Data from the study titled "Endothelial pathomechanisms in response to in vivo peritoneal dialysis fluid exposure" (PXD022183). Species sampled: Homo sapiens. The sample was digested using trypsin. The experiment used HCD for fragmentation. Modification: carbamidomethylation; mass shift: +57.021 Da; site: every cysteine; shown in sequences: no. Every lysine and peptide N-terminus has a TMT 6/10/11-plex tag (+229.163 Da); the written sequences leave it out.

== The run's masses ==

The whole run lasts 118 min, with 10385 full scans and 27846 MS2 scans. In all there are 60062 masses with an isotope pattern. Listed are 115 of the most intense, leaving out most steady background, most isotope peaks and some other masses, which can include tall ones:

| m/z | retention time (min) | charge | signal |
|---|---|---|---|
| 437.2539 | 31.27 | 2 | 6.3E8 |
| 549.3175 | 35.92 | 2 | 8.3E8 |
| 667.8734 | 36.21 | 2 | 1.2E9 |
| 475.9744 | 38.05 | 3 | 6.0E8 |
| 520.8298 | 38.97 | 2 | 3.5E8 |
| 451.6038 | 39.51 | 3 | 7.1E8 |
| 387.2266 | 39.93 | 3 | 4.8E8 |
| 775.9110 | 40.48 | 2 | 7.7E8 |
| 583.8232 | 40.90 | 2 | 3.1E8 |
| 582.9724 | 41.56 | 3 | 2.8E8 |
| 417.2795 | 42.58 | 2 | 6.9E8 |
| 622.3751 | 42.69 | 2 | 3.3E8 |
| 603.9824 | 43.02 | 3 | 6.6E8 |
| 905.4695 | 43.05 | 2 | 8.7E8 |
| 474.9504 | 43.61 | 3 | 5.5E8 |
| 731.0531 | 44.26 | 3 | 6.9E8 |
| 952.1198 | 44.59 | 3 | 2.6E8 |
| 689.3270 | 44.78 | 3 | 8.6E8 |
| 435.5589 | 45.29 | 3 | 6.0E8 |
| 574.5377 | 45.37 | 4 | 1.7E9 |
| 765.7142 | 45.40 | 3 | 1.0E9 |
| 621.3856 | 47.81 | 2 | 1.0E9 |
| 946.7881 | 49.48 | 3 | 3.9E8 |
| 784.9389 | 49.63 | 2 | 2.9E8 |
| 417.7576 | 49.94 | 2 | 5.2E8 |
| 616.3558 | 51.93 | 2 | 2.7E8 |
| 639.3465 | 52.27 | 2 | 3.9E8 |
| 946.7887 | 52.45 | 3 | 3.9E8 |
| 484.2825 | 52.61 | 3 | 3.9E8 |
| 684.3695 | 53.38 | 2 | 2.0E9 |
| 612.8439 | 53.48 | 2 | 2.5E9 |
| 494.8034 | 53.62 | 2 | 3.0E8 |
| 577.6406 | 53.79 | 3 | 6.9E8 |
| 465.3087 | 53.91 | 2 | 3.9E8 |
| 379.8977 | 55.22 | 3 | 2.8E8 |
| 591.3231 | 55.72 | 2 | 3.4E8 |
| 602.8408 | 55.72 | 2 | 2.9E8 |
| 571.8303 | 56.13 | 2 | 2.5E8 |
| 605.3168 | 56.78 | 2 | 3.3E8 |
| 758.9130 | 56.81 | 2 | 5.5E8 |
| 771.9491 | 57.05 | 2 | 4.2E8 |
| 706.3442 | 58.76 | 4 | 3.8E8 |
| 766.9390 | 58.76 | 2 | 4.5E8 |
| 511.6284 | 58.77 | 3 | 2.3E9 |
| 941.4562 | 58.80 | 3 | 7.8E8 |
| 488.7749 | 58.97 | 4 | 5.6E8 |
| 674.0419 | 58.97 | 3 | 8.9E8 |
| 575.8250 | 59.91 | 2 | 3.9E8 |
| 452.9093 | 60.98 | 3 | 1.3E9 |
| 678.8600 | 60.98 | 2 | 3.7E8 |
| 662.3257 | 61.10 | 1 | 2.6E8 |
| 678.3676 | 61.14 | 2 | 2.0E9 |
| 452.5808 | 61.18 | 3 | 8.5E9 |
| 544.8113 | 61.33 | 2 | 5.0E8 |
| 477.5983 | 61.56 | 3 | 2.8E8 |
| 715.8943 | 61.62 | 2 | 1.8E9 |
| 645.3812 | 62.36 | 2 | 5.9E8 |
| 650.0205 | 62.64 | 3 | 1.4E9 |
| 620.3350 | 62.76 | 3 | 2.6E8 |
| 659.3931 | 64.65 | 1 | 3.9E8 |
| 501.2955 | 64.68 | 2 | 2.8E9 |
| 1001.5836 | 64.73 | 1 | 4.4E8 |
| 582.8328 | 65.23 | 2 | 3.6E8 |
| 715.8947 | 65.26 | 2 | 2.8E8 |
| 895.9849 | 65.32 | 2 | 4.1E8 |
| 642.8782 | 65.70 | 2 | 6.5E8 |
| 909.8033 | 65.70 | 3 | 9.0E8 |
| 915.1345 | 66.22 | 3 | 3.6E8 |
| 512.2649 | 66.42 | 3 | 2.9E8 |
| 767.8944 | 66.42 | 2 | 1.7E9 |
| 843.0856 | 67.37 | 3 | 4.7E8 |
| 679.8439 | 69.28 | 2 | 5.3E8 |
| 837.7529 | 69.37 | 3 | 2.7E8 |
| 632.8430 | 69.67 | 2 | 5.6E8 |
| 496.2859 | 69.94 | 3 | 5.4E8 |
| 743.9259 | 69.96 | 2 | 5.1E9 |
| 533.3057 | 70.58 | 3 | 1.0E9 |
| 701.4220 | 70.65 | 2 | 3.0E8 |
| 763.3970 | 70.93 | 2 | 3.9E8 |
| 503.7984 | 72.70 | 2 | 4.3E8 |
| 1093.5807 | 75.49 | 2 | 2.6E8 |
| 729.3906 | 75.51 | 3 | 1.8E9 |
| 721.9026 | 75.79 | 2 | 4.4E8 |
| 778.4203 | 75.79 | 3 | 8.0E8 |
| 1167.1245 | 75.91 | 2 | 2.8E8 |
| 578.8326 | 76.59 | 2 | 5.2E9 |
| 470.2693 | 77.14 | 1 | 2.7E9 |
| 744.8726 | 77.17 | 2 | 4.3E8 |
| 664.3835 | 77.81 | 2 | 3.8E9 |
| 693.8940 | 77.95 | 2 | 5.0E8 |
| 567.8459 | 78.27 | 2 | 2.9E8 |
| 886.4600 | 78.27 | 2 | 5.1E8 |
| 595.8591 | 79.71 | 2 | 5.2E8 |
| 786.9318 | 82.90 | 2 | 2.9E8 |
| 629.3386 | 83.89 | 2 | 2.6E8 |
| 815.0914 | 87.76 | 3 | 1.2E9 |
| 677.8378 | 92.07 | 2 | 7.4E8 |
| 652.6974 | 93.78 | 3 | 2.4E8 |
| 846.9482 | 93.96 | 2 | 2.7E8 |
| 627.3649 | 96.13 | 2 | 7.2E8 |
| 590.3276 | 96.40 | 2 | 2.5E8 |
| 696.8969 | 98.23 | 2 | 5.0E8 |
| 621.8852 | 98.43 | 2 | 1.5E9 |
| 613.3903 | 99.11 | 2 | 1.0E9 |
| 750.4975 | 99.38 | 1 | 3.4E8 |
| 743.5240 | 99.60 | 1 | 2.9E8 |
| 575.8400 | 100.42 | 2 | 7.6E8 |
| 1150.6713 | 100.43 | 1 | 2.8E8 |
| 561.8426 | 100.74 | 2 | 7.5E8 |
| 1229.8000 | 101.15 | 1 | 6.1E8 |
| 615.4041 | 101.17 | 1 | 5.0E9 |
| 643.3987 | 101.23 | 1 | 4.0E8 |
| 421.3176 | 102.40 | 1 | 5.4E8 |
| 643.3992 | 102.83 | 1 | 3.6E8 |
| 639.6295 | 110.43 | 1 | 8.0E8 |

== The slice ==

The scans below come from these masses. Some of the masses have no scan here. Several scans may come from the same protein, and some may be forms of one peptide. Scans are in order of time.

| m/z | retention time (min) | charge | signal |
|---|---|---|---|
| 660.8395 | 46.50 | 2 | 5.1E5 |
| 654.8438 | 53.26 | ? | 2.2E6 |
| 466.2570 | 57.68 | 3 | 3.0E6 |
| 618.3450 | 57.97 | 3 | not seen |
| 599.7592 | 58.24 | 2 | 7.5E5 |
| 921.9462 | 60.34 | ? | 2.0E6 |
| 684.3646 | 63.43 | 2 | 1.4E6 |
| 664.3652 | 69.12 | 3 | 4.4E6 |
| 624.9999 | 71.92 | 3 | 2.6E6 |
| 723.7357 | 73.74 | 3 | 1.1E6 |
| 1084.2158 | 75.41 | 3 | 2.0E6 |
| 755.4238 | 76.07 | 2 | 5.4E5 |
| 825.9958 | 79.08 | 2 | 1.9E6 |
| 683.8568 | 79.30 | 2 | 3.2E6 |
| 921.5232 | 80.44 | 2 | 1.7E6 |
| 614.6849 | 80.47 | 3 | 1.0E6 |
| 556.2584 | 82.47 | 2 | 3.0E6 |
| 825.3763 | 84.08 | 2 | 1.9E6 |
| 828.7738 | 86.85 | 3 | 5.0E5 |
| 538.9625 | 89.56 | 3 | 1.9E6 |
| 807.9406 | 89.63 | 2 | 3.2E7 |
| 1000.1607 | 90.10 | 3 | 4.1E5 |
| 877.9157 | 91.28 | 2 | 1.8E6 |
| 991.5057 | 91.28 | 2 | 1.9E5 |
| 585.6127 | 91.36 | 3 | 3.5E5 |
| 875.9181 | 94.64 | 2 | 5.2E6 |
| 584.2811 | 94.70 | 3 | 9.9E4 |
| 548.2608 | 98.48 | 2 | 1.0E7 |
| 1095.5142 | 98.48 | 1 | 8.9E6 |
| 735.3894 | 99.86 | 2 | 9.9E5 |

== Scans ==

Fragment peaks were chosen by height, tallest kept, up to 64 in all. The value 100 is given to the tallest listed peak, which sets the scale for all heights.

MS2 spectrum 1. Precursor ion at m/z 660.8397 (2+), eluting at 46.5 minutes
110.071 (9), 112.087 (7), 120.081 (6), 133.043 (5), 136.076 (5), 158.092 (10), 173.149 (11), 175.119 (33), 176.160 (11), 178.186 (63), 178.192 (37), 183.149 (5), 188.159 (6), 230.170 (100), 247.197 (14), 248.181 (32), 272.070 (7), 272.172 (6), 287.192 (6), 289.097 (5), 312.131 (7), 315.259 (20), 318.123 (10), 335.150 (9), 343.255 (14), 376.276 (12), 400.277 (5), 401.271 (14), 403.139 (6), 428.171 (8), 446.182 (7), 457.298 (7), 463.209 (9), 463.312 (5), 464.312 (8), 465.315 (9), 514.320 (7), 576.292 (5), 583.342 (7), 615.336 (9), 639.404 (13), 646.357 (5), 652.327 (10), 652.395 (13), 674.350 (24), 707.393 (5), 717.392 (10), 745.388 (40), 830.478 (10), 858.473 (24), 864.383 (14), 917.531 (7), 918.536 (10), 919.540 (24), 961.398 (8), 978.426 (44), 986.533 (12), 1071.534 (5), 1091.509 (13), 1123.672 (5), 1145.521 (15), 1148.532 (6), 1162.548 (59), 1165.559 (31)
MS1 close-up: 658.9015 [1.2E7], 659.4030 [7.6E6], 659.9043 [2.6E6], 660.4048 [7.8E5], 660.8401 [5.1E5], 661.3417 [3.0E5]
Peak identities: 175.12 -> y1; 335.15 -> y2; 463.21 -> y3; 576.29 -> y4; 864.38 -> y7; 978.43 -> y8; 343.26 -> b1; 457.30 -> b2; 514.32 -> b3; 674.35 -> b4; 745.39 -> b5; 858.47 -> b6; 986.53 -> b7; 158.09 -> y1-NH3; 318.12 -> y2-NH3; 446.18 -> y3-NH3; 961.40 -> y8-NH3; 315.26 -> a1; 646.36 -> a4; 717.39 -> a5; 830.48 -> a6; 652.33 -> parent-NH3(2+); 289.10 -> internal GCA; 403.14 -> internal NGCA; 112.09 -> imm R-NH3; 133.04 -> imm C(cam); 230.17 -> tag ion
Sequence: INGCAIQCR - near certain

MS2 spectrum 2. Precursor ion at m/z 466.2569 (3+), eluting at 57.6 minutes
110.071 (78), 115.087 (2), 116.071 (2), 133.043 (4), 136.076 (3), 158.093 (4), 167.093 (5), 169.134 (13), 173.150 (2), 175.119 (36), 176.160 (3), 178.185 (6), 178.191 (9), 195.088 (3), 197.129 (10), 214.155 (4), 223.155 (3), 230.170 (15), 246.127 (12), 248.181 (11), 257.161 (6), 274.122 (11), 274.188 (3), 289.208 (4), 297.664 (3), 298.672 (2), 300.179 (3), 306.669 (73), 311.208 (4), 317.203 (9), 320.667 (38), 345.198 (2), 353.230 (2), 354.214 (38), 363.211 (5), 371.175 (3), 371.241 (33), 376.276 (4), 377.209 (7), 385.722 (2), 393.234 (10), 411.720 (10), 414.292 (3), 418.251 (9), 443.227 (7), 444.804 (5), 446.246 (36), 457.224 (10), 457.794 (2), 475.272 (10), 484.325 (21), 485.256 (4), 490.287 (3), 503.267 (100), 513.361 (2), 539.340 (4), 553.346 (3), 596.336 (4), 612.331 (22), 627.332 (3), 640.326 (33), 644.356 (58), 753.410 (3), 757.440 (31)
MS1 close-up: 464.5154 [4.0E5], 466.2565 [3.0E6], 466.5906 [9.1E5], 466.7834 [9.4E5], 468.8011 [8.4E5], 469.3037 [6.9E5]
Peak identities: 175.12 -> y1; 274.19 -> y2; 371.24 -> y3; 484.33 -> y4; 644.36 -> y5; 757.44 -> y6; 317.20 -> b1; 446.25 -> b2; 503.27 -> b3; 640.33 -> b4; 320.67 -> b4(2+); 753.41 -> b5; 377.21 -> b5(2+); 457.22 -> b6(2+); 158.09 -> y1-NH3; 257.16 -> y2-NH3; 353.23 -> y3-H2O; 354.21 -> y3-NH3; 627.33 -> y5-NH3; 485.26 -> b3-H2O; 289.21 -> a1; 418.25 -> a2; 475.27 -> a3; 612.33 -> a4; 167.09 -> internal GH-CO; 169.13 -> internal PV-CO; 195.09 -> internal GH; 197.13 -> internal PV; 246.13 -> internal LC-CO; 274.12 -> internal LC; 371.18 -> internal CLP; 110.07 -> imm H; 133.04 -> imm C(cam); 230.17 -> tag ion
Sequence: SEGHLCLPVR - near certain

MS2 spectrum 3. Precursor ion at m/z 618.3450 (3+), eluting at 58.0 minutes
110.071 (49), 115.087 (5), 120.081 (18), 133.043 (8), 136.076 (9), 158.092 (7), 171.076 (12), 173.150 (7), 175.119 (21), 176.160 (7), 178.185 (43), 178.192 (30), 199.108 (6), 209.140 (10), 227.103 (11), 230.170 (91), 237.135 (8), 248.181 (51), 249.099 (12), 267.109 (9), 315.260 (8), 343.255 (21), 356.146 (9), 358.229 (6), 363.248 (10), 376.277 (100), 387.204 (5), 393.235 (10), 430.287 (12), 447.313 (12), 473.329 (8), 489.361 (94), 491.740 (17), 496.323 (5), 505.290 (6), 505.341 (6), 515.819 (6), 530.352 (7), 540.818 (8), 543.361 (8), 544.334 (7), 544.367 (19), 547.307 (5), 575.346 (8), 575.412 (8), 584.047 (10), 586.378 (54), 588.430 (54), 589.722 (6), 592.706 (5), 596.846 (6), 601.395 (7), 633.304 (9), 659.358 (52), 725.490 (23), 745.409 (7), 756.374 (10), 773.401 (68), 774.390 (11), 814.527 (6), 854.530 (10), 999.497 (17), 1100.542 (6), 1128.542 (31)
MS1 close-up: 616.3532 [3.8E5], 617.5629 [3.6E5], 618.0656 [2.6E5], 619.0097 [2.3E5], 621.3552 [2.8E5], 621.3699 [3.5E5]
Peak identities: 376.28 -> y1; 489.36 -> y2; 588.43 -> y3; 725.49 -> y4; 363.25 -> y4(2+); 854.53 -> y5; 540.82 -> y7(2+); 343.26 -> b1; 430.29 -> b2; 544.33 -> b3; 659.36 -> b4; 773.40 -> b5; 999.50 -> b7; 1128.54 -> b8; 633.30 -> b9(2+); 756.37 -> b5-NH3; 315.26 -> a1; 745.41 -> a5; 1100.54 -> a8; 199.11 -> internal PE-CO; 209.14 -> internal HV-CO; 227.10 -> internal PE; 237.14 -> internal HV; 249.10 -> internal EH-H2O; 267.11 -> internal EH; 356.15 -> internal PEE; 110.07 -> imm H; 230.17 -> tag ion
Sequence: ISNDNPEEHVLK - near certain

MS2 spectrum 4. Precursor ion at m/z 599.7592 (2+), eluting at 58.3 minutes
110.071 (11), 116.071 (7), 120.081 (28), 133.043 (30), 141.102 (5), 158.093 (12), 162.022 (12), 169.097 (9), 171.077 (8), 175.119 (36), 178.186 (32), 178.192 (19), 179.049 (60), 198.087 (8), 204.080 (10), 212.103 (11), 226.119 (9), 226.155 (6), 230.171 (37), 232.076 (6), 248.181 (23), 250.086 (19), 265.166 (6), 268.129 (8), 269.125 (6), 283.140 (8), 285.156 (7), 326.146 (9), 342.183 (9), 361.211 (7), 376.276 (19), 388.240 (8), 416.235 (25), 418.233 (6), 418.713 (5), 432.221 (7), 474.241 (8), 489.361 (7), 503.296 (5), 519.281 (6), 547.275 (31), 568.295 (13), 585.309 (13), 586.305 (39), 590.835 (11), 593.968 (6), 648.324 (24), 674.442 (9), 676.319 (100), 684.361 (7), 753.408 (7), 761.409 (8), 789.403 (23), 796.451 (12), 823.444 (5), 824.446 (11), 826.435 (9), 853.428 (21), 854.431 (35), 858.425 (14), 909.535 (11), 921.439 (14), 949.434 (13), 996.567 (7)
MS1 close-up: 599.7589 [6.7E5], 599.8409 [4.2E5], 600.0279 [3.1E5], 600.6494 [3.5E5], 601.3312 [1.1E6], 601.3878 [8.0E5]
Peak identities: 179.05 -> y1; 250.09 -> y2; 361.21 -> b1; 418.23 -> b2; 547.28 -> b3; 676.32 -> b4; 789.40 -> b5; 949.43 -> b6; 232.08 -> y2-H2O; 519.28 -> a3; 648.32 -> a4; 761.41 -> a5; 921.44 -> a6; 133.04 -> imm C(cam); 230.17 -> tag ion
Sequence: MGEEICAC - near certain

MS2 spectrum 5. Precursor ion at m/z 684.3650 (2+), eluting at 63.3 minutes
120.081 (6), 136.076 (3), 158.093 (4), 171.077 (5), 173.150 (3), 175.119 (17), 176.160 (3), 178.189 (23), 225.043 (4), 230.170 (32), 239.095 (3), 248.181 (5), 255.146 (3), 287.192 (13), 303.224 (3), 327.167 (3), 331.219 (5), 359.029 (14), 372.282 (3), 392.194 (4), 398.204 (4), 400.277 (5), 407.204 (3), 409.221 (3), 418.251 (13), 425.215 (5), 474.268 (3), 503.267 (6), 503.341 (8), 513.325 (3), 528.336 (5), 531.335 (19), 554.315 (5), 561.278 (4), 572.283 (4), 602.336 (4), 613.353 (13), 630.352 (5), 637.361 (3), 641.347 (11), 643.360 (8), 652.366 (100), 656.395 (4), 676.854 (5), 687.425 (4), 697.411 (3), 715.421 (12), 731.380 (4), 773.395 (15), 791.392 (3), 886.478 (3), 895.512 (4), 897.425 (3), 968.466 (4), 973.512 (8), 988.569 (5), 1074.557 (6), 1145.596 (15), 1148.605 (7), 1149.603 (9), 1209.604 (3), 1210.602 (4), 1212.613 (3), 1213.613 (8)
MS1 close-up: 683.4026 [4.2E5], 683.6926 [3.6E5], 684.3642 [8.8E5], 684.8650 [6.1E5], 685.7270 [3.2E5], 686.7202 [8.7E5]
Peak identities: 175.12 -> y1; 409.22 -> y3; 331.22 -> b1; 418.25 -> b2; 531.34 -> b3; 715.42 -> b5; 158.09 -> y1-NH3; 392.19 -> y3-NH3; 773.40 -> y7-CH4SO; 886.48 -> y8-CH4SO; 973.51 -> y9-CH4SO; 513.33 -> b3-H2O; 697.41 -> b5-H2O; 895.51 -> b7-CH4SO; 303.22 -> a1; 503.34 -> a3; 687.43 -> a5; 652.37 -> parent-CH4SO(2+); 120.08 -> imm F; 230.17 -> tag ion
Sequence: TSLPSPM[+15.9949]FSR - near certain

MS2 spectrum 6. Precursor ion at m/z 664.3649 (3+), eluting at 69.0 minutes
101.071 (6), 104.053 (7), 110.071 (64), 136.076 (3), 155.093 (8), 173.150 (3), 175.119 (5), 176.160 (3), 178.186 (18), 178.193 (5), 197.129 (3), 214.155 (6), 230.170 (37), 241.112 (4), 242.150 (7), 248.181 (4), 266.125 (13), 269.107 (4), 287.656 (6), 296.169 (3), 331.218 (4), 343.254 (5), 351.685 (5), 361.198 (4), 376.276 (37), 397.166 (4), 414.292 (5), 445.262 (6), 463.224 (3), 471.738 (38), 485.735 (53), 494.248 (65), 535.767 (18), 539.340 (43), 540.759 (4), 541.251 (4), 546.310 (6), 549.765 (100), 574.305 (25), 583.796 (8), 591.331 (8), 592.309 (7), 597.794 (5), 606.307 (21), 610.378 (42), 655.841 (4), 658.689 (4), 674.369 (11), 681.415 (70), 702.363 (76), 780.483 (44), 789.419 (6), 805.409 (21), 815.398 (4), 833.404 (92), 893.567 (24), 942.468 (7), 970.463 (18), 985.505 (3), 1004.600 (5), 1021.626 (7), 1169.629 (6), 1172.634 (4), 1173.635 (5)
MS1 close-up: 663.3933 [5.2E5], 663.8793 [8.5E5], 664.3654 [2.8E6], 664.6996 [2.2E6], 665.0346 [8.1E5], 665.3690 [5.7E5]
Peak identities: 376.28 -> y1; 539.34 -> y2; 610.38 -> y3; 681.42 -> y4; 780.48 -> y5; 893.57 -> y6; 1021.63 -> y7; 331.22 -> b1; 445.26 -> b2; 574.31 -> b3; 702.36 -> b4; 833.40 -> b5; 970.46 -> b6; 485.74 -> b6(2+); 549.77 -> b7(2+); 606.31 -> b8(2+); 655.84 -> b9(2+); 1004.60 -> y7-NH3; 815.40 -> b5-H2O; 540.76 -> b7-H2O(2+); 541.25 -> b7-NH3(2+); 597.79 -> b8-NH3(2+); 546.31 -> a3; 674.37 -> a4; 805.41 -> a5; 942.47 -> a6; 658.69 -> parent-NH3(3+); 214.16 -> internal QL-CO; 241.11 -> internal MH-CO; 242.15 -> internal QL; 266.13 -> internal HQ; 269.11 -> internal MH; 397.17 -> internal QMH; 101.07 -> imm Q; 104.05 -> imm M; 110.07 -> imm H; 136.08 -> imm Y; 230.17 -> tag ion
Sequence: TNEQMHQLVAAYK - near certain

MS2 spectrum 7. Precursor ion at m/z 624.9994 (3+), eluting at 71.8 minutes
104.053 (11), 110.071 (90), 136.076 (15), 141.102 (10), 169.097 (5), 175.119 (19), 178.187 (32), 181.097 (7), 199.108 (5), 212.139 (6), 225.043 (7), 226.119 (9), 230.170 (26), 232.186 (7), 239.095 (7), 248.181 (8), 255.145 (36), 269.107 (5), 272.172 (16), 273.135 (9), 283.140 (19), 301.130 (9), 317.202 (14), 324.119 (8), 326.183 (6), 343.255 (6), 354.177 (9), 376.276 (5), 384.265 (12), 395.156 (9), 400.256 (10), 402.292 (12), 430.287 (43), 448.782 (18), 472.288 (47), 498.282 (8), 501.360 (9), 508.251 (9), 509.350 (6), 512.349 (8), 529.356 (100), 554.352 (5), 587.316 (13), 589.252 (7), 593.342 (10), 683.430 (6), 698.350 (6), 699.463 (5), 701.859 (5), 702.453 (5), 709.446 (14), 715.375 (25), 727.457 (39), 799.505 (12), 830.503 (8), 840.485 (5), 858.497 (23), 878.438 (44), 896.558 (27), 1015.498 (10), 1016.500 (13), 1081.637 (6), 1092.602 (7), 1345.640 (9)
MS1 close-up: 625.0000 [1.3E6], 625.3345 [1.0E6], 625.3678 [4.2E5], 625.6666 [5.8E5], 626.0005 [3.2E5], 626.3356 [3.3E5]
Peak identities: 175.12 -> y1; 272.17 -> y2; 472.29 -> y4; 587.32 -> y5; 715.38 -> y6; 878.44 -> y7; 1015.50 -> y8; 508.25 -> y8(2+); 317.20 -> b1; 430.29 -> b2; 529.36 -> b3; 727.46 -> b5; 858.50 -> b6; 498.28 -> b7(2+); 255.15 -> y2-NH3; 698.35 -> y6-NH3; 709.45 -> b5-H2O; 840.49 -> b6-H2O; 402.29 -> a2; 501.36 -> a3; 699.46 -> a5; 830.50 -> a6; 181.10 -> internal PT-H2O; 199.11 -> internal PT; 269.11 -> internal MH; 273.14 -> internal HY-CO; 301.13 -> internal HY; 104.05 -> imm M; 110.07 -> imm H; 136.08 -> imm Y; 230.17 -> tag ion; 1016.50 -> y8 13C
Sequence: SIVPTMHYQDSLPR - near certain

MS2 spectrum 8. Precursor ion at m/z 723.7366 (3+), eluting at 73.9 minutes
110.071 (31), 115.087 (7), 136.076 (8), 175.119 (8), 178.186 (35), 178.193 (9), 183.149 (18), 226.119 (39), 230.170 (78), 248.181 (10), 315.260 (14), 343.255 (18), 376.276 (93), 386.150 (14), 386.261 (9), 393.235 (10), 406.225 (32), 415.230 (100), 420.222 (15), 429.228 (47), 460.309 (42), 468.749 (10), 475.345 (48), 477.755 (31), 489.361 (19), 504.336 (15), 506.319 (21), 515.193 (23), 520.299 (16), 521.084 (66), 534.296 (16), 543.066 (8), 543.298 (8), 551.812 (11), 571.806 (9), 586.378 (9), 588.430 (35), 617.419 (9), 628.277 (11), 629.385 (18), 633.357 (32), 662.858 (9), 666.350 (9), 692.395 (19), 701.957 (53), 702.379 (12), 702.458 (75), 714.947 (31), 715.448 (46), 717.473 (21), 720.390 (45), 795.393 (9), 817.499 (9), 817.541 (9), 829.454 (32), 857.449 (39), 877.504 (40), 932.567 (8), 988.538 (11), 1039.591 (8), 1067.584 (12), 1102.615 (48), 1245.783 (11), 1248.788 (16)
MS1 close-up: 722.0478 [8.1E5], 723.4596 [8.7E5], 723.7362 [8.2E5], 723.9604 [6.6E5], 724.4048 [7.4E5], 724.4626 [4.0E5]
Peak identities: 376.28 -> y1; 475.35 -> y2; 588.43 -> y3; 717.47 -> y4; 877.50 -> y5; 1102.62 -> y7; 551.81 -> y7(2+); 386.26 -> b2; 633.36 -> b4; 720.39 -> b5; 857.45 -> b6; 429.23 -> b6(2+); 477.76 -> b7(2+); 1067.58 -> b8; 534.30 -> b8(2+); 988.54 -> y6-NH3; 543.30 -> y7-NH3(2+); 702.38 -> b5-H2O; 420.22 -> b6-H2O(2+); 468.75 -> b7-H2O(2+); 692.40 -> a5; 829.45 -> a6; 1039.59 -> a8; 386.15 -> internal PQC; 515.19 -> internal PQCE; 628.28 -> internal PQCEI; 110.07 -> imm H; 230.17 -> tag ion
Sequence: GVGW[+3.9949]SHPLPQCEIVK - very likely

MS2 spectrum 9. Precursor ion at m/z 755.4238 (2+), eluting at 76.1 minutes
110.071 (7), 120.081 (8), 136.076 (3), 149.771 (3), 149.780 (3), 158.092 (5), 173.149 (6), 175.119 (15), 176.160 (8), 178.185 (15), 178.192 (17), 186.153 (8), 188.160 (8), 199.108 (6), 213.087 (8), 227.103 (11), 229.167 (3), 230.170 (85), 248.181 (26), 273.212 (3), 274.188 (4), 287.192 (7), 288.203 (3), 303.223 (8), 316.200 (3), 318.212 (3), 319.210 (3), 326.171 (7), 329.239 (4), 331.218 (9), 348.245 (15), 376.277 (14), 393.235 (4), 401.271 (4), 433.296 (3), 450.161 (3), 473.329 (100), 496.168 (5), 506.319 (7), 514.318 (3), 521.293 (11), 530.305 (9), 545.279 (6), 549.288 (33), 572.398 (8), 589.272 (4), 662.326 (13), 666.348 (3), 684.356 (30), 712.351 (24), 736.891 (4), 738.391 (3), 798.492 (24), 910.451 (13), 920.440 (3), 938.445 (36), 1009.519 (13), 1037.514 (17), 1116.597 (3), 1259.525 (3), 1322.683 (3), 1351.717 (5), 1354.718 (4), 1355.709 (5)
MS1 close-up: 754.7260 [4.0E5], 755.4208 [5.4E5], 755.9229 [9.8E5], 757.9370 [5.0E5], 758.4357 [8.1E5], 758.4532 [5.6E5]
Peak identities: 376.28 -> y1; 473.33 -> y2; 572.40 -> y3; 798.49 -> y5; 331.22 -> b1; 549.29 -> b2; 712.35 -> b3; 938.45 -> b5; 1037.51 -> b6; 920.44 -> b5-H2O; 303.22 -> a1; 521.29 -> a2; 684.36 -> a3; 910.45 -> a5; 1009.52 -> a6; 199.11 -> internal PE-CO; 227.10 -> internal PE; 326.17 -> internal PEV; 136.08 -> imm Y; 230.17 -> tag ion
Sequence: TW[+31.9898]YPEVPK - very likely

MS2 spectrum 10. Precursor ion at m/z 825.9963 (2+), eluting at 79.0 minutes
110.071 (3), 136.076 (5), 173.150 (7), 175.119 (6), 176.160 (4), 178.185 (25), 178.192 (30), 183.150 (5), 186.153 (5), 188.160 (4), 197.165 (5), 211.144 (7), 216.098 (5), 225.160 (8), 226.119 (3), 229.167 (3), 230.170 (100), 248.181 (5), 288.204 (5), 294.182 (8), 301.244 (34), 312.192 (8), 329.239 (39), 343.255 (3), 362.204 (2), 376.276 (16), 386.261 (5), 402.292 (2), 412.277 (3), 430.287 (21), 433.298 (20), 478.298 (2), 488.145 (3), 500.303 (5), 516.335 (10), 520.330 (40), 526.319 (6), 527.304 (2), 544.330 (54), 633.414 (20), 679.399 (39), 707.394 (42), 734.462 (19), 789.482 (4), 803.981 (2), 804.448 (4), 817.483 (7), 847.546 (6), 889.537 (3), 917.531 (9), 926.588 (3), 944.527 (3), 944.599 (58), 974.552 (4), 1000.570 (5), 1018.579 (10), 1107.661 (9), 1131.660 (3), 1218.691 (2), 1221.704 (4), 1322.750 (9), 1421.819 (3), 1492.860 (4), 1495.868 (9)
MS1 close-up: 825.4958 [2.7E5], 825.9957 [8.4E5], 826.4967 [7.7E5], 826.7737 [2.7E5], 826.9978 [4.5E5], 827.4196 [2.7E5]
Peak identities: 376.28 -> y1; 433.30 -> y2; 520.33 -> y3; 633.41 -> y4; 734.46 -> y5; 847.55 -> y6; 944.60 -> y7; 1107.66 -> y8; 1221.70 -> y9; 1322.75 -> y10; 329.24 -> b1; 430.29 -> b2; 544.33 -> b3; 707.39 -> b4; 804.45 -> b5; 917.53 -> b6; 1018.58 -> b7; 1131.66 -> b8; 1218.69 -> b9; 926.59 -> y7-H2O; 412.28 -> b2-H2O; 526.32 -> b3-H2O; 527.30 -> b3-NH3; 1000.57 -> b7-H2O; 301.24 -> a1; 402.29 -> a2; 516.34 -> a3; 679.40 -> a4; 889.54 -> a6; 817.48 -> parent-NH3(2+); 183.15 -> internal PL-CO; 211.14 -> internal PL; 216.10 -> internal TN; 294.18 -> internal PLT-H2O; 312.19 -> internal PLT; 136.08 -> imm Y; 230.17 -> tag ion
Sequence: VTNYPLTISGK - near certain

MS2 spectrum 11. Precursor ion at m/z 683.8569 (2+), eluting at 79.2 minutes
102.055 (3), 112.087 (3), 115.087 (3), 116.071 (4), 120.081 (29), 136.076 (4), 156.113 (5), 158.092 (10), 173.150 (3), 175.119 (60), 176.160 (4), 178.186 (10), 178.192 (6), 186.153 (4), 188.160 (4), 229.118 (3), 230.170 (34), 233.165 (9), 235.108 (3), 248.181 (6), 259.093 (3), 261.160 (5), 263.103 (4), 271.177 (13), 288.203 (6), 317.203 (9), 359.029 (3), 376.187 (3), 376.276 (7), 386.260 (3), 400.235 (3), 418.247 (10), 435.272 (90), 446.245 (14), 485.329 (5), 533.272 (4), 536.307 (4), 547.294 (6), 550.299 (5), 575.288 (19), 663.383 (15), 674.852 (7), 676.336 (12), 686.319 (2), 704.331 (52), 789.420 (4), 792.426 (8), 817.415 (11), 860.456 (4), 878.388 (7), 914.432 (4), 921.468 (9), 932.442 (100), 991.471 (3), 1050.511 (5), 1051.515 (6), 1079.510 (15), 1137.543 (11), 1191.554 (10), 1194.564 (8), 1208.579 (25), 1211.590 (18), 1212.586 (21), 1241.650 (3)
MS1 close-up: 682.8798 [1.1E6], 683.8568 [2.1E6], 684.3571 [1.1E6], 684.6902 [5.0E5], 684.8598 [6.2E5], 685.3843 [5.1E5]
Peak identities: 175.12 -> y1; 288.20 -> y2; 435.27 -> y3; 550.30 -> y4; 663.38 -> y5; 792.43 -> y6; 921.47 -> y7; 1050.51 -> y8; 317.20 -> b1; 446.25 -> b2; 575.29 -> b3; 704.33 -> b4; 817.42 -> b5; 932.44 -> b6; 1079.51 -> b7; 158.09 -> y1-NH3; 271.18 -> y2-NH3; 533.27 -> y4-NH3; 686.32 -> b4-H2O; 914.43 -> b6-H2O; 418.25 -> a2; 547.29 -> a3; 676.34 -> a4; 789.42 -> a5; 1051.52 -> a7; 674.85 -> parent-H2O(2+); 229.12 -> internal ID; 233.17 -> internal FL-CO; 235.11 -> internal DF-CO; 259.09 -> internal EE; 261.16 -> internal FL; 263.10 -> internal DF; 376.19 -> internal IDF; 102.06 -> imm E; 112.09 -> imm R-NH3; 120.08 -> imm F; 230.17 -> tag ion
Sequence: SEEEIDFLR - near certain

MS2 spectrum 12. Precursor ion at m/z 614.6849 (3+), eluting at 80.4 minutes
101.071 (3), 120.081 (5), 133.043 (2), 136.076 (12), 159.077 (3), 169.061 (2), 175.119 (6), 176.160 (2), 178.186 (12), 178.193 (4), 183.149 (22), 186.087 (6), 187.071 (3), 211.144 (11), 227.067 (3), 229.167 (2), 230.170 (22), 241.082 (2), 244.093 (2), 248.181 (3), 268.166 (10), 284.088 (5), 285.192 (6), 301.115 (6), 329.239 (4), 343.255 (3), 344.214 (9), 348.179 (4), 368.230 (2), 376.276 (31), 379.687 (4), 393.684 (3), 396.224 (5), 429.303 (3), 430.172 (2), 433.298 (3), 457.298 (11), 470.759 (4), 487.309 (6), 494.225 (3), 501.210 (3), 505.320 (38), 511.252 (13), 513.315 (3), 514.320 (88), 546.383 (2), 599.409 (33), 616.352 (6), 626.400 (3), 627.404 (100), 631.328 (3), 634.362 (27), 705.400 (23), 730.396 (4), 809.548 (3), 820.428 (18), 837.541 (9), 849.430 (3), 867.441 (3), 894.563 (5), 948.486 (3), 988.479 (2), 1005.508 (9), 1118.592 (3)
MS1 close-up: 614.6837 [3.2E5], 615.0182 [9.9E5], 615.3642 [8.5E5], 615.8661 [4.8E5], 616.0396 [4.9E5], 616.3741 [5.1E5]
Peak identities: 376.28 -> y1; 505.32 -> y2; 634.36 -> y3; 705.40 -> y4; 820.43 -> y5; 948.49 -> y6; 1005.51 -> y7; 1118.59 -> y8; 344.21 -> b1; 457.30 -> b2; 514.32 -> b3; 627.40 -> b4; 837.54 -> b6; 894.56 -> b7; 487.31 -> y2-H2O; 616.35 -> y3-H2O; 988.48 -> y7-NH3; 429.30 -> a2; 599.41 -> a4; 809.55 -> a6; 159.08 -> internal DA-CO; 183.15 -> internal IP-CO; 186.09 -> internal GQ; 187.07 -> internal DA; 211.14 -> internal IP; 244.09 -> internal QD; 268.17 -> internal GIP; 301.12 -> internal GQD; 396.22 -> internal PLGQ; 511.25 -> internal PLGQD; 101.07 -> imm Q; 230.17 -> tag ion
Sequence: NLGIPLGQDAEEK - near certain

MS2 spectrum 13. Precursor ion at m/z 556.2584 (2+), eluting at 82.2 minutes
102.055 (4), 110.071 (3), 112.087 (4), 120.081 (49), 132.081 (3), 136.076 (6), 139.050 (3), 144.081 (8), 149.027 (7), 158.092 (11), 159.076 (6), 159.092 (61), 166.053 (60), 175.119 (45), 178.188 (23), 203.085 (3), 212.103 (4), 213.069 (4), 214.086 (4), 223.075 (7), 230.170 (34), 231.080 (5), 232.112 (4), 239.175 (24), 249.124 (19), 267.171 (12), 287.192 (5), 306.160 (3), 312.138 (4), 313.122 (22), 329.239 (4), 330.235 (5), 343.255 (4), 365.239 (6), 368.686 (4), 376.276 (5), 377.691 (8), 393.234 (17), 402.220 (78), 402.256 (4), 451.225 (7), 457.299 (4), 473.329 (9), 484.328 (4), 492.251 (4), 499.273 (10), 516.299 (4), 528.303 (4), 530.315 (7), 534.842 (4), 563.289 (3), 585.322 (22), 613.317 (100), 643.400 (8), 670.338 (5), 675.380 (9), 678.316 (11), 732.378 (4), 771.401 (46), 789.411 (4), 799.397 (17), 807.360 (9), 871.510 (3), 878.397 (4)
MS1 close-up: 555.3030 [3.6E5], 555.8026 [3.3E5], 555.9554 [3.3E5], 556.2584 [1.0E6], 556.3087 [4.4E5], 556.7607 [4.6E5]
Peak identities: 166.05 -> y1; 313.12 -> y2; 287.19 -> b1; 402.22 -> b2; 499.27 -> b3; 613.32 -> b4; 799.40 -> b5; 102.06 -> y1-CH4SO; 249.12 -> y2-CH4SO; 585.32 -> a4; 771.40 -> a5; 212.10 -> internal PN; 120.08 -> imm F; 159.09 -> imm W; 230.17 -> tag ion
Sequence: GDPNWFM[+15.9949] - near certain

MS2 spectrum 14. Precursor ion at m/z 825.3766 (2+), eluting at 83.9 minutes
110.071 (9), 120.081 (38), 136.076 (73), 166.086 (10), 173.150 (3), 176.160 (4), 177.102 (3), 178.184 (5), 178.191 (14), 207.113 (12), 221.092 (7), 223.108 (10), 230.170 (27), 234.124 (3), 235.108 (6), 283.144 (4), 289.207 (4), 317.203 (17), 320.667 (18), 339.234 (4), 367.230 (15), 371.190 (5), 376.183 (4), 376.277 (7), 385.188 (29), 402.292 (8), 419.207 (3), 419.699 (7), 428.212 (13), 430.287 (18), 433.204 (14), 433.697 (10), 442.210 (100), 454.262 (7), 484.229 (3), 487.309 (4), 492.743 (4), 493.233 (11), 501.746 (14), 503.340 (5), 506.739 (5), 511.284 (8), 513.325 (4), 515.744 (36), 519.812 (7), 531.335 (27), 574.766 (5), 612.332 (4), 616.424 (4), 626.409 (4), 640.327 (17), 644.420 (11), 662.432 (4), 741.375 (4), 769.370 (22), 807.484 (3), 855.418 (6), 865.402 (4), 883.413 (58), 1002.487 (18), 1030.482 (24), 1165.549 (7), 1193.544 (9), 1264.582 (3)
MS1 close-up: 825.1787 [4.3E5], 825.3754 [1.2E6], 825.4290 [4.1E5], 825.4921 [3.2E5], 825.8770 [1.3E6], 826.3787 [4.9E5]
Peak identities: 166.09 -> y1; 223.11 -> y2; 367.23 -> b1; 454.26 -> b2; 511.28 -> b3; 640.33 -> b4; 769.37 -> b5; 883.41 -> b6; 442.21 -> b6(2+); 1030.48 -> b7; 515.74 -> b7(2+); 1193.54 -> b8; 1264.58 -> b9; 865.40 -> b6-H2O; 433.20 -> b6-H2O(2+); 433.70 -> b6-NH3(2+); 506.74 -> b7-H2O(2+); 339.23 -> a1; 612.33 -> a4; 741.38 -> a5; 855.42 -> a6; 1002.49 -> a7; 1165.55 -> a8; 207.11 -> internal YA-CO; 221.09 -> internal YG; 235.11 -> internal YA; 110.07 -> imm H; 120.08 -> imm F; 136.08 -> imm Y; 230.17 -> tag ion
Sequence: HSGEENFYAYGF - near certain

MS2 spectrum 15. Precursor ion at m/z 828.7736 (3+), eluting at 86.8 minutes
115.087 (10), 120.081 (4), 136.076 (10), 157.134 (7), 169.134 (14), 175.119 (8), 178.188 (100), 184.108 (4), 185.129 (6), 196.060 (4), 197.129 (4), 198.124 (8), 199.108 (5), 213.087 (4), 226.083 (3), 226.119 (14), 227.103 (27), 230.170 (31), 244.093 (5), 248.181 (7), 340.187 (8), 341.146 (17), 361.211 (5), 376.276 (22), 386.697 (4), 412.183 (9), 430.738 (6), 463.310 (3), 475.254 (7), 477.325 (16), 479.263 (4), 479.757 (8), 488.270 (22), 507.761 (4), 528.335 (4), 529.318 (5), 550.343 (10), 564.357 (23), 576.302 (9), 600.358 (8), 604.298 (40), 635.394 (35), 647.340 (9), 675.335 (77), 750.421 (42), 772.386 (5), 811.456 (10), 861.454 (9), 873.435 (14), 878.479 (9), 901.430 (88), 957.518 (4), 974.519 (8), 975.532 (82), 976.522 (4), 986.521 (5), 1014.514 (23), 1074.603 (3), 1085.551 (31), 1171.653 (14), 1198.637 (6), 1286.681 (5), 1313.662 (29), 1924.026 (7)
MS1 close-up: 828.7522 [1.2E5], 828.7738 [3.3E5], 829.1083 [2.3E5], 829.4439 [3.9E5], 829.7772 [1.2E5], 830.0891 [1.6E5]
Peak identities: 376.28 -> y1; 477.33 -> y2; 564.36 -> y3; 635.39 -> y4; 750.42 -> y5; 878.48 -> y6; 975.53 -> y7; 488.27 -> y7(2+); 1074.60 -> y8; 1171.65 -> y9; 1286.68 -> y10; 361.21 -> b1; 475.25 -> b3; 604.30 -> b4; 675.34 -> b5; 772.39 -> b6; 901.43 -> b7; 1014.51 -> b8; 1085.55 -> b9; 1198.64 -> b10; 1313.66 -> b11; 861.45 -> y6-NH3; 430.74 -> y6-H2O(2+); 957.52 -> y7-H2O; 479.26 -> y7-H2O(2+); 479.76 -> y7-NH3(2+); 576.30 -> a4; 647.34 -> a5; 873.44 -> a7; 986.52 -> a8; 157.13 -> internal LA-CO; 169.13 -> internal PV-CO; 185.13 -> internal LA; 197.13 -> internal PV; 198.12 -> internal PQ-CO; 199.11 -> internal PE-CO; 213.09 -> internal DP; 226.12 -> internal PQ; 227.10 -> internal PE; 244.09 -> internal QD; 340.19 -> internal PEL; 341.15 -> internal PQD; 412.18 -> internal PQDA; 230.17 -> tag ion
Sequence: MGGEAPELALDPVPQDASTK - near certain

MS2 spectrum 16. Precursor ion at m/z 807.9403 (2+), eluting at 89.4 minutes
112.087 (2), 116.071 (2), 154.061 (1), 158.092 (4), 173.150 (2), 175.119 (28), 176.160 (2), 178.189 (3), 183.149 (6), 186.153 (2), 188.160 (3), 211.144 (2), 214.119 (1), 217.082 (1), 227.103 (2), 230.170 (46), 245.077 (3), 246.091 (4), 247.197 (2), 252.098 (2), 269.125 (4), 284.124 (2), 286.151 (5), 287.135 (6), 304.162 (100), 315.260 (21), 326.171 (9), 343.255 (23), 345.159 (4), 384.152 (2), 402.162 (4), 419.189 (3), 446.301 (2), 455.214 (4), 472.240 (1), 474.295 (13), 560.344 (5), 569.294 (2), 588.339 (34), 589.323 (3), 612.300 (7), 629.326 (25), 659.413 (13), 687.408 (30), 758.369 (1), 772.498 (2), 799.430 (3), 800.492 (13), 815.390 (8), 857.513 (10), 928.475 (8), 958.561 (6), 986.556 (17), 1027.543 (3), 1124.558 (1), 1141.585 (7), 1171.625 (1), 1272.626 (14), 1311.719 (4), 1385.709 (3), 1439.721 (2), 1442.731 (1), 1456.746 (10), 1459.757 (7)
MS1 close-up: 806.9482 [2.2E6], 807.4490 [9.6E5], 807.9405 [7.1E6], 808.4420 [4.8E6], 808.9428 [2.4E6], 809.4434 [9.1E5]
Peak identities: 175.12 -> y1; 304.16 -> y2; 419.19 -> y3; 629.33 -> y5; 758.37 -> y6; 815.39 -> y7; 928.48 -> y8; 1027.54 -> y9; 1141.59 -> y10; 1272.63 -> y11; 343.26 -> b1; 474.30 -> b2; 588.34 -> b3; 687.41 -> b4; 800.49 -> b5; 857.51 -> b6; 986.56 -> b7; 1311.72 -> b10; 158.09 -> y1-NH3; 286.15 -> y2-H2O; 287.14 -> y2-NH3; 402.16 -> y3-NH3; 612.30 -> y5-NH3; 1124.56 -> y10-NH3; 315.26 -> a1; 446.30 -> a2; 560.34 -> a3; 659.41 -> a4; 772.50 -> a5; 958.56 -> a7; 799.43 -> parent-NH3(2+); 183.15 -> internal PI-CO; 211.14 -> internal PI; 214.12 -> internal NV; 217.08 -> internal DE-CO; 227.10 -> internal EP; 245.08 -> internal DE; 246.09 -> internal MN; 284.12 -> internal GEP; 326.17 -> internal PID; 345.16 -> internal MNV; 455.21 -> internal EPID; 112.09 -> imm R-NH3; 230.17 -> tag ion
Sequence: IMNVIGEPIDER - near certain

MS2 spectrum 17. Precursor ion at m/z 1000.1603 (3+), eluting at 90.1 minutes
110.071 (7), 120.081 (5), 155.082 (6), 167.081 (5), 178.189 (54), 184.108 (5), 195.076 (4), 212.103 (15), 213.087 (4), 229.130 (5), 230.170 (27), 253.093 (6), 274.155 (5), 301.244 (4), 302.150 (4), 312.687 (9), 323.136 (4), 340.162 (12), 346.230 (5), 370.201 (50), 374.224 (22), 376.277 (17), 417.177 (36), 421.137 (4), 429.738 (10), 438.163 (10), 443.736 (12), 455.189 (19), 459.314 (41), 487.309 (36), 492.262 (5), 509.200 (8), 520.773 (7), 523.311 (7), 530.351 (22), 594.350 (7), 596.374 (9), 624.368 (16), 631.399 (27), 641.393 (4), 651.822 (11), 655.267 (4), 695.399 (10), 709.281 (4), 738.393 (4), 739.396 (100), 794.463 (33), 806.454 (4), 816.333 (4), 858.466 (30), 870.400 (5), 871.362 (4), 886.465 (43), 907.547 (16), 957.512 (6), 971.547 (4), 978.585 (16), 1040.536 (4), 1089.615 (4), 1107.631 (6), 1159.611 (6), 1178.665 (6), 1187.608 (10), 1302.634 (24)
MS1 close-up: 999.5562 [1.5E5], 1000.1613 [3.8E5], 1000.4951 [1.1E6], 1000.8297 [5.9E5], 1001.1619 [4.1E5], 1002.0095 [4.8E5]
Peak identities: 376.28 -> y1; 523.31 -> y2; 594.35 -> y3; 695.40 -> y4; 858.47 -> y5; 429.74 -> y5(2+); 971.55 -> y6; 374.22 -> b2; 487.31 -> b3; 624.37 -> b4; 312.69 -> b4(2+); 739.40 -> b5; 370.20 -> b5(2+); 886.47 -> b6; 443.74 -> b6(2+); 492.26 -> b7(2+); 1040.54 -> b8; 520.77 -> b8(2+); 1187.61 -> b9; 1302.63 -> b10; 651.82 -> b10(2+); 530.35 -> y3-CH4SO; 631.40 -> y4-CH4SO; 794.46 -> y5-CH4SO; 907.55 -> y6-CH4SO; 978.59 -> y7-CH4SO; 1107.63 -> y8-CH4SO; 1178.67 -> y9-CH4SO; 870.40 -> b14-NH3(2+); 346.23 -> a2; 459.31 -> a3; 596.37 -> a4; 1159.61 -> a9; 155.08 -> internal PG; 184.11 -> internal PN-CO; 212.10 -> internal PN; 213.09 -> internal DP; 253.09 -> internal HD; 302.15 -> internal FPG; 340.16 -> internal PNQ; 417.18 -> internal DFPG; 455.19 -> internal DPNQ; 655.27 -> internal PNQDAE; 110.07 -> imm H; 120.08 -> imm F; 230.17 -> tag ion
Sequence: GSIHDFPGFDPNQDAEALYTAM[+15.9949]K - near certain

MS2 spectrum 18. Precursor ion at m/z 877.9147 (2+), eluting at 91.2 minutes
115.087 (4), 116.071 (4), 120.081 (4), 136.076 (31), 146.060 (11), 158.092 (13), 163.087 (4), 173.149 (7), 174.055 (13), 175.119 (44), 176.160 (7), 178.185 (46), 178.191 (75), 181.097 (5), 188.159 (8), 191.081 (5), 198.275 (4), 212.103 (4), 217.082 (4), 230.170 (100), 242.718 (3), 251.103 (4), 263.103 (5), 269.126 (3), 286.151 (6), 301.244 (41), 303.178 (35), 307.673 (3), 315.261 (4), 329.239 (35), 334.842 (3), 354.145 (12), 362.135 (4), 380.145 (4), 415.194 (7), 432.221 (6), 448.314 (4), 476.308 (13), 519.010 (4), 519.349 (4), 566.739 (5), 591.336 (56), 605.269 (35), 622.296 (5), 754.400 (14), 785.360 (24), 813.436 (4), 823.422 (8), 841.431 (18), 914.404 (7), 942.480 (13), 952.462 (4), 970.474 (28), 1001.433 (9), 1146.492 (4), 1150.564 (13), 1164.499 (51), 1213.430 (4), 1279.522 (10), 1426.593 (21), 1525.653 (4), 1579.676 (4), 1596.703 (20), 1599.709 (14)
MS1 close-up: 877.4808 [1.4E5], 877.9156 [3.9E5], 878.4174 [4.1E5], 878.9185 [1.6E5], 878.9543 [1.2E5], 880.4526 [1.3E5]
Peak identities: 175.12 -> y1; 303.18 -> y3; 432.22 -> y4; 622.30 -> y5; 785.36 -> y6; 914.40 -> y7; 1001.43 -> y8; 1164.50 -> y9; 1279.52 -> y10; 1426.59 -> y11; 329.24 -> b1; 476.31 -> b2; 591.34 -> b3; 754.40 -> b4; 841.43 -> b5; 970.47 -> b6; 158.09 -> y1-NH3; 286.15 -> y3-NH3; 415.19 -> y4-NH3; 605.27 -> y5-NH3; 1146.49 -> y9-H2O; 823.42 -> b5-H2O; 952.46 -> b6-H2O; 301.24 -> a1; 448.31 -> a2; 813.44 -> a5; 942.48 -> a6; 217.08 -> internal SE; 251.10 -> internal YS; 263.10 -> internal FD; 354.15 -> internal YW[+3.9949]; 362.14 -> internal YSE-H2O; 380.15 -> internal YSE; 120.08 -> imm F; 136.08 -> imm Y; 230.17 -> tag ion
Sequence: VFDYSEYW[+3.9949]EGAR - very likely

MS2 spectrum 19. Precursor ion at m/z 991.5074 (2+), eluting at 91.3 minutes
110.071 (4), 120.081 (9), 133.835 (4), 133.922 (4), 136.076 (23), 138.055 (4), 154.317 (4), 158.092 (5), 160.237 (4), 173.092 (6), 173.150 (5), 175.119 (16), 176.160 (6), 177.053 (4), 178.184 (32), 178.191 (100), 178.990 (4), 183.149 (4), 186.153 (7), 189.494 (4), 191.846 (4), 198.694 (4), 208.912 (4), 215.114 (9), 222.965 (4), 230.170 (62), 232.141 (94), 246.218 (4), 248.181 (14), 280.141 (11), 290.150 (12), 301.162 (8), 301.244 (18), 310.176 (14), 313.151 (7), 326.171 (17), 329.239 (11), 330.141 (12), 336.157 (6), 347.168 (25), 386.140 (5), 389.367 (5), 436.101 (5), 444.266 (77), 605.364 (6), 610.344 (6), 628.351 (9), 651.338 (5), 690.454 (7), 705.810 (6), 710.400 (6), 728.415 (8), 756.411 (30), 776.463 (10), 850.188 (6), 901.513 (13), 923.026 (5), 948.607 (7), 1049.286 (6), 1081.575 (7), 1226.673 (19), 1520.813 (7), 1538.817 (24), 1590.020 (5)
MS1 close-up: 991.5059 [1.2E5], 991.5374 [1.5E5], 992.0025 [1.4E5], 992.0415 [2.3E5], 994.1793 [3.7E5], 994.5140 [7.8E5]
Peak identities: none
Sequence: unassigned

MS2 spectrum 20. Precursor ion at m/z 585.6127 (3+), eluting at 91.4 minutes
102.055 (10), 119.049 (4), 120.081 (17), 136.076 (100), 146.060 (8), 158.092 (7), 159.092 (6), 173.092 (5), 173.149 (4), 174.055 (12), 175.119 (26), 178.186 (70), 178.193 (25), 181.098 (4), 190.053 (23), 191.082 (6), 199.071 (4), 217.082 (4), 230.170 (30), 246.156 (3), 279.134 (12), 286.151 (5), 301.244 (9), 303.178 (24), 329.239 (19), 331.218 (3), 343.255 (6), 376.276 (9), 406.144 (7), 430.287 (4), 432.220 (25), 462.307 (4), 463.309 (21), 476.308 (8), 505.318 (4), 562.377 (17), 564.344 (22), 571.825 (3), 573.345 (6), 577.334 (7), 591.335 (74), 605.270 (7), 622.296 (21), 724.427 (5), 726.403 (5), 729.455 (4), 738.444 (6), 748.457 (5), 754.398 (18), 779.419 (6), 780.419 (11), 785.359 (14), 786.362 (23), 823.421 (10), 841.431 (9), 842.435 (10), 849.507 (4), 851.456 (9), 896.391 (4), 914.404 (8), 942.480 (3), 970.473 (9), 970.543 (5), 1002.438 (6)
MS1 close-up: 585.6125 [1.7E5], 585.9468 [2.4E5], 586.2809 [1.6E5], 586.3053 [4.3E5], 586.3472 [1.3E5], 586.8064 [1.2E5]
Same neutral mass as scan 18, in a different charge state and at about the same time. Recurring here: that scan's b5, b6, y1, y3, y4, y5, y6 and y7.
Peak identities: 175.12 -> y1; 246.16 -> y2; 303.18 -> y3; 432.22 -> y4; 622.30 -> y5; 785.36 -> y6; 914.40 -> y7; 329.24 -> b1; 476.31 -> b2; 591.34 -> b3; 754.40 -> b4; 841.43 -> b5; 970.47 -> b6; 158.09 -> y1-NH3; 286.15 -> y3-NH3; 605.27 -> y5-NH3; 896.39 -> y7-H2O; 823.42 -> b5-H2O; 301.24 -> a1; 726.40 -> a4; 942.48 -> a6; 199.07 -> internal SE-H2O; 217.08 -> internal SE; 102.06 -> imm E; 120.08 -> imm F; 136.08 -> imm Y; 159.09 -> imm W; 230.17 -> tag ion
Sequence: VFDYSEYW[+3.9949]EGAR - very likely

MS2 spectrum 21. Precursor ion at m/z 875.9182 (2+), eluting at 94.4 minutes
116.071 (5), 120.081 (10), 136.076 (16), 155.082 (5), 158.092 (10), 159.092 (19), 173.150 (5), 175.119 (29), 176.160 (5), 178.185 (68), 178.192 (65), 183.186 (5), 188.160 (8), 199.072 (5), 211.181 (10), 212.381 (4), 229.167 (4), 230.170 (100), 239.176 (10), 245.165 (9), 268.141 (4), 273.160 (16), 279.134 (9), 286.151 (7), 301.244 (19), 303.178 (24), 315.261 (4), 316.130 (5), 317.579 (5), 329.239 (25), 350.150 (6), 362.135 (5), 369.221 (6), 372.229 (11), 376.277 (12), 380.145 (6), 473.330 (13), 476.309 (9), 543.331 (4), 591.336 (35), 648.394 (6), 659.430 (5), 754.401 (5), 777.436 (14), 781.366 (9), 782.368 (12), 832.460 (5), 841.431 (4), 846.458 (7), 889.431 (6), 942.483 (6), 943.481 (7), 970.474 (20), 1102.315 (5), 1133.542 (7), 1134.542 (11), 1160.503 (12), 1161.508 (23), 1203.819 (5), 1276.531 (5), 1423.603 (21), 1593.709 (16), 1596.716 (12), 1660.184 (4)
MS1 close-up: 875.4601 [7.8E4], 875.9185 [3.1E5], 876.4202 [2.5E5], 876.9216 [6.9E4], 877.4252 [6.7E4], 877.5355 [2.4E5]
Relative to scan 18, the neutral mass is about 3.99 Da lighter. Shared peaks include scan 18's b1, b2, b3, b4, b5, b6, y1 and y3. Shifted by that mass: scan 18's y6 to 781.37, y9 to 1160.50.
Peak identities: 175.12 -> y1; 303.18 -> y3; 781.37 -> y6; 1160.50 -> y9; 329.24 -> b1; 476.31 -> b2; 591.34 -> b3; 754.40 -> b4; 841.43 -> b5; 970.47 -> b6; 1133.54 -> b7; 158.09 -> y1-NH3; 286.15 -> y3-NH3; 301.24 -> a1; 942.48 -> a6; 362.14 -> internal YSE-H2O; 380.15 -> internal YSE; 120.08 -> imm F; 136.08 -> imm Y; 159.09 -> imm W; 230.17 -> tag ion
Sequence: VFDYSEYWEGAR - near certain

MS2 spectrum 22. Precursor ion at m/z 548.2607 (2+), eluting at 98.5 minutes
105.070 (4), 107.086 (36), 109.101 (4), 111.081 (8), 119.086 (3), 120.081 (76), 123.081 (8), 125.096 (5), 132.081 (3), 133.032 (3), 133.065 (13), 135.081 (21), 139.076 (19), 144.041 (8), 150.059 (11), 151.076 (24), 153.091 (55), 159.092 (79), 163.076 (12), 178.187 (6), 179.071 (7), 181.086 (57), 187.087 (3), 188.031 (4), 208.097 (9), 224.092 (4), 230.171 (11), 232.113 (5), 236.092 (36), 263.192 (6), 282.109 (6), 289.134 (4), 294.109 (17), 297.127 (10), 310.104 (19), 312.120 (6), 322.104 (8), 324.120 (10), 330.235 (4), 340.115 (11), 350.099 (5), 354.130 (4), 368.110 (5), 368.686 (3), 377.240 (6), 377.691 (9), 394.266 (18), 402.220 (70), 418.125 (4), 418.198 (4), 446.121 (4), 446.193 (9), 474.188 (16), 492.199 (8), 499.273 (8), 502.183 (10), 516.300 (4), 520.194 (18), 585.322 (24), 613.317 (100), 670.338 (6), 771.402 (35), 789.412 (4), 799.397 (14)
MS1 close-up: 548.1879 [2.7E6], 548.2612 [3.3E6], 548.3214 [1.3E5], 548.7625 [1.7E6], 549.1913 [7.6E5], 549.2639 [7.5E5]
Compared with scan 13, this peptide measures about 16.00 Da lighter. The peaks in common include scan 13's b2, b3, b4 and b5. Shifted by that mass: scan 13's y1 to 150.06, y2 to 297.13.
Peak identities: 150.06 -> y1; 297.13 -> y2; 402.22 -> b2; 499.27 -> b3; 613.32 -> b4; 799.40 -> b5; 585.32 -> a4; 771.40 -> a5; 120.08 -> imm F; 159.09 -> imm W; 230.17 -> tag ion
Sequence: GDPNWFM - very likely

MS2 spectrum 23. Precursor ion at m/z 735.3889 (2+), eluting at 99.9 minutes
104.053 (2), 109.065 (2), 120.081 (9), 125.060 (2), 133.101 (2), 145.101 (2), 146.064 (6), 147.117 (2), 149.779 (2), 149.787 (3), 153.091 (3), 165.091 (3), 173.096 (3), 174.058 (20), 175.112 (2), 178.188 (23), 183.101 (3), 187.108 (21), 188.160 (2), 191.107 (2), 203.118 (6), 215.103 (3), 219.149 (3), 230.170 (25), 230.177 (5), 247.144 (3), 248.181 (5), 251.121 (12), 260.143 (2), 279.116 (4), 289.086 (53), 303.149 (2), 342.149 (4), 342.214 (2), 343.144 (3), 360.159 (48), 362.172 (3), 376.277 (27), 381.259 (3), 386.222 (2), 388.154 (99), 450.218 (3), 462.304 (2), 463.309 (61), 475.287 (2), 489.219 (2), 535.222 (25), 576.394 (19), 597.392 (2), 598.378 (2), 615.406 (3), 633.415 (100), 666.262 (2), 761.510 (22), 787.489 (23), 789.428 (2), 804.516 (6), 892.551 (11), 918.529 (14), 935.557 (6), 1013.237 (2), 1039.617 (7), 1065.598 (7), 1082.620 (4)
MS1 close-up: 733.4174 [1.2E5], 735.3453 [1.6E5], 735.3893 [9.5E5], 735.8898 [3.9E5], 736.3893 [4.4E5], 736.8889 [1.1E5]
Peak identities: none
Sequence: none found

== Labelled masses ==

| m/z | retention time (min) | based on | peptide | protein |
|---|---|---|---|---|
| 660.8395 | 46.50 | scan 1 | INGCAIQCR | PC |
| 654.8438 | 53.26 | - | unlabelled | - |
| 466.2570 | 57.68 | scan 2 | SEGHLCLPVR | NADK2 |
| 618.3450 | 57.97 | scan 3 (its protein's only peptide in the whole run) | ISNDNPEEHVLK | ADNP (rests on one peptide) |
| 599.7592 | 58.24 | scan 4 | MGEEICAC | ACSF2 |
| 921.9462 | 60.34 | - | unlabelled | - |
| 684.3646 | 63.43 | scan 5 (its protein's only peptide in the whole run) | TSLPSPM[+15.9949]FSR | OSBPL1A (rests on one peptide) |
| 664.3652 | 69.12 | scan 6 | TNEQMHQLVAAYK | ANXA6 |
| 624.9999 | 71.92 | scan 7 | SIVPTMHYQDSLPR | CPT2 |
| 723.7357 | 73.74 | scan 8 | GVGW[+3.9949]SHPLPQCEIVK | C4BPA |
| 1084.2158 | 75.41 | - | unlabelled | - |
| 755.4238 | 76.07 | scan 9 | TW[+31.9898]YPEVPK | C4BPA |
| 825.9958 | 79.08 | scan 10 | VTNYPLTISGK | ACSF2 |
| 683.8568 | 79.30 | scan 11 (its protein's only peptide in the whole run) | SEEEIDFLR | EIF3L (rests on one peptide) |
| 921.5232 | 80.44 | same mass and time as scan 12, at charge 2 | NLGIPLGQDAEEK | SLC25A24 |
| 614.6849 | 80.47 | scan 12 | NLGIPLGQDAEEK | SLC25A24 |
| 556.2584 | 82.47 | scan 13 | GDPNWFM[+15.9949] | TAGLN |
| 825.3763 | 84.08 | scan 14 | HSGEENFYAYGF | C4BPA |
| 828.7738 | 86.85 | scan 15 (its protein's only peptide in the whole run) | MGGEAPELALDPVPQDASTK | BAX (rests on one peptide) |
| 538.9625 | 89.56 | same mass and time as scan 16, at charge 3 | IMNVIGEPIDER | ATP5F1B |
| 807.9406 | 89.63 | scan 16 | IMNVIGEPIDER | ATP5F1B |
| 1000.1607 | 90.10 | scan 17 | GSIHDFPGFDPNQDAEALYTAM[+15.9949]K | ANXA6 |
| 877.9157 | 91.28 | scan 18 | VFDYSEYW[+3.9949]EGAR | PC |
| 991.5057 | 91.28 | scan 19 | unlabelled | - |
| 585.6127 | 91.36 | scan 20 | VFDYSEYW[+3.9949]EGAR | PC |
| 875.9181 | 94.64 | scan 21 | VFDYSEYWEGAR | PC |
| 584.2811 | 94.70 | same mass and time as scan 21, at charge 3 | VFDYSEYWEGAR | PC |
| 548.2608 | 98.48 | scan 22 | GDPNWFM | TAGLN |
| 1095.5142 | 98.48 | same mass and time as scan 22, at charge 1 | GDPNWFM | TAGLN |
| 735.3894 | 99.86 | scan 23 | unlabelled | - |

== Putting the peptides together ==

- Scans 1, 18, 20 and 21: 2 peptides of Pyruvate carboxylase, mitochondrial (PC, P11498). These scans cover residues 369-377 and 831-842 of its 1178 residues.
- Scans 4 and 10: 2 peptides of Medium-chain acyl-CoA ligase ACSF2, mitochondrial (ACSF2, Q96CM8). These scans cover residues 548-555 and 589-599 of its 615 residues.
- Scans 6 and 17: 2 peptides of Annexin A6 (ANXA6, P08133). These scans cover residues 12-34 and 123-135 of its 673 residues.
- Scans 8, 9 and 14: 3 peptides of C4b-binding protein alpha chain (C4BPA, P04003). These scans cover residues 160-174, 186-197 and 530-537 of its 597 residues.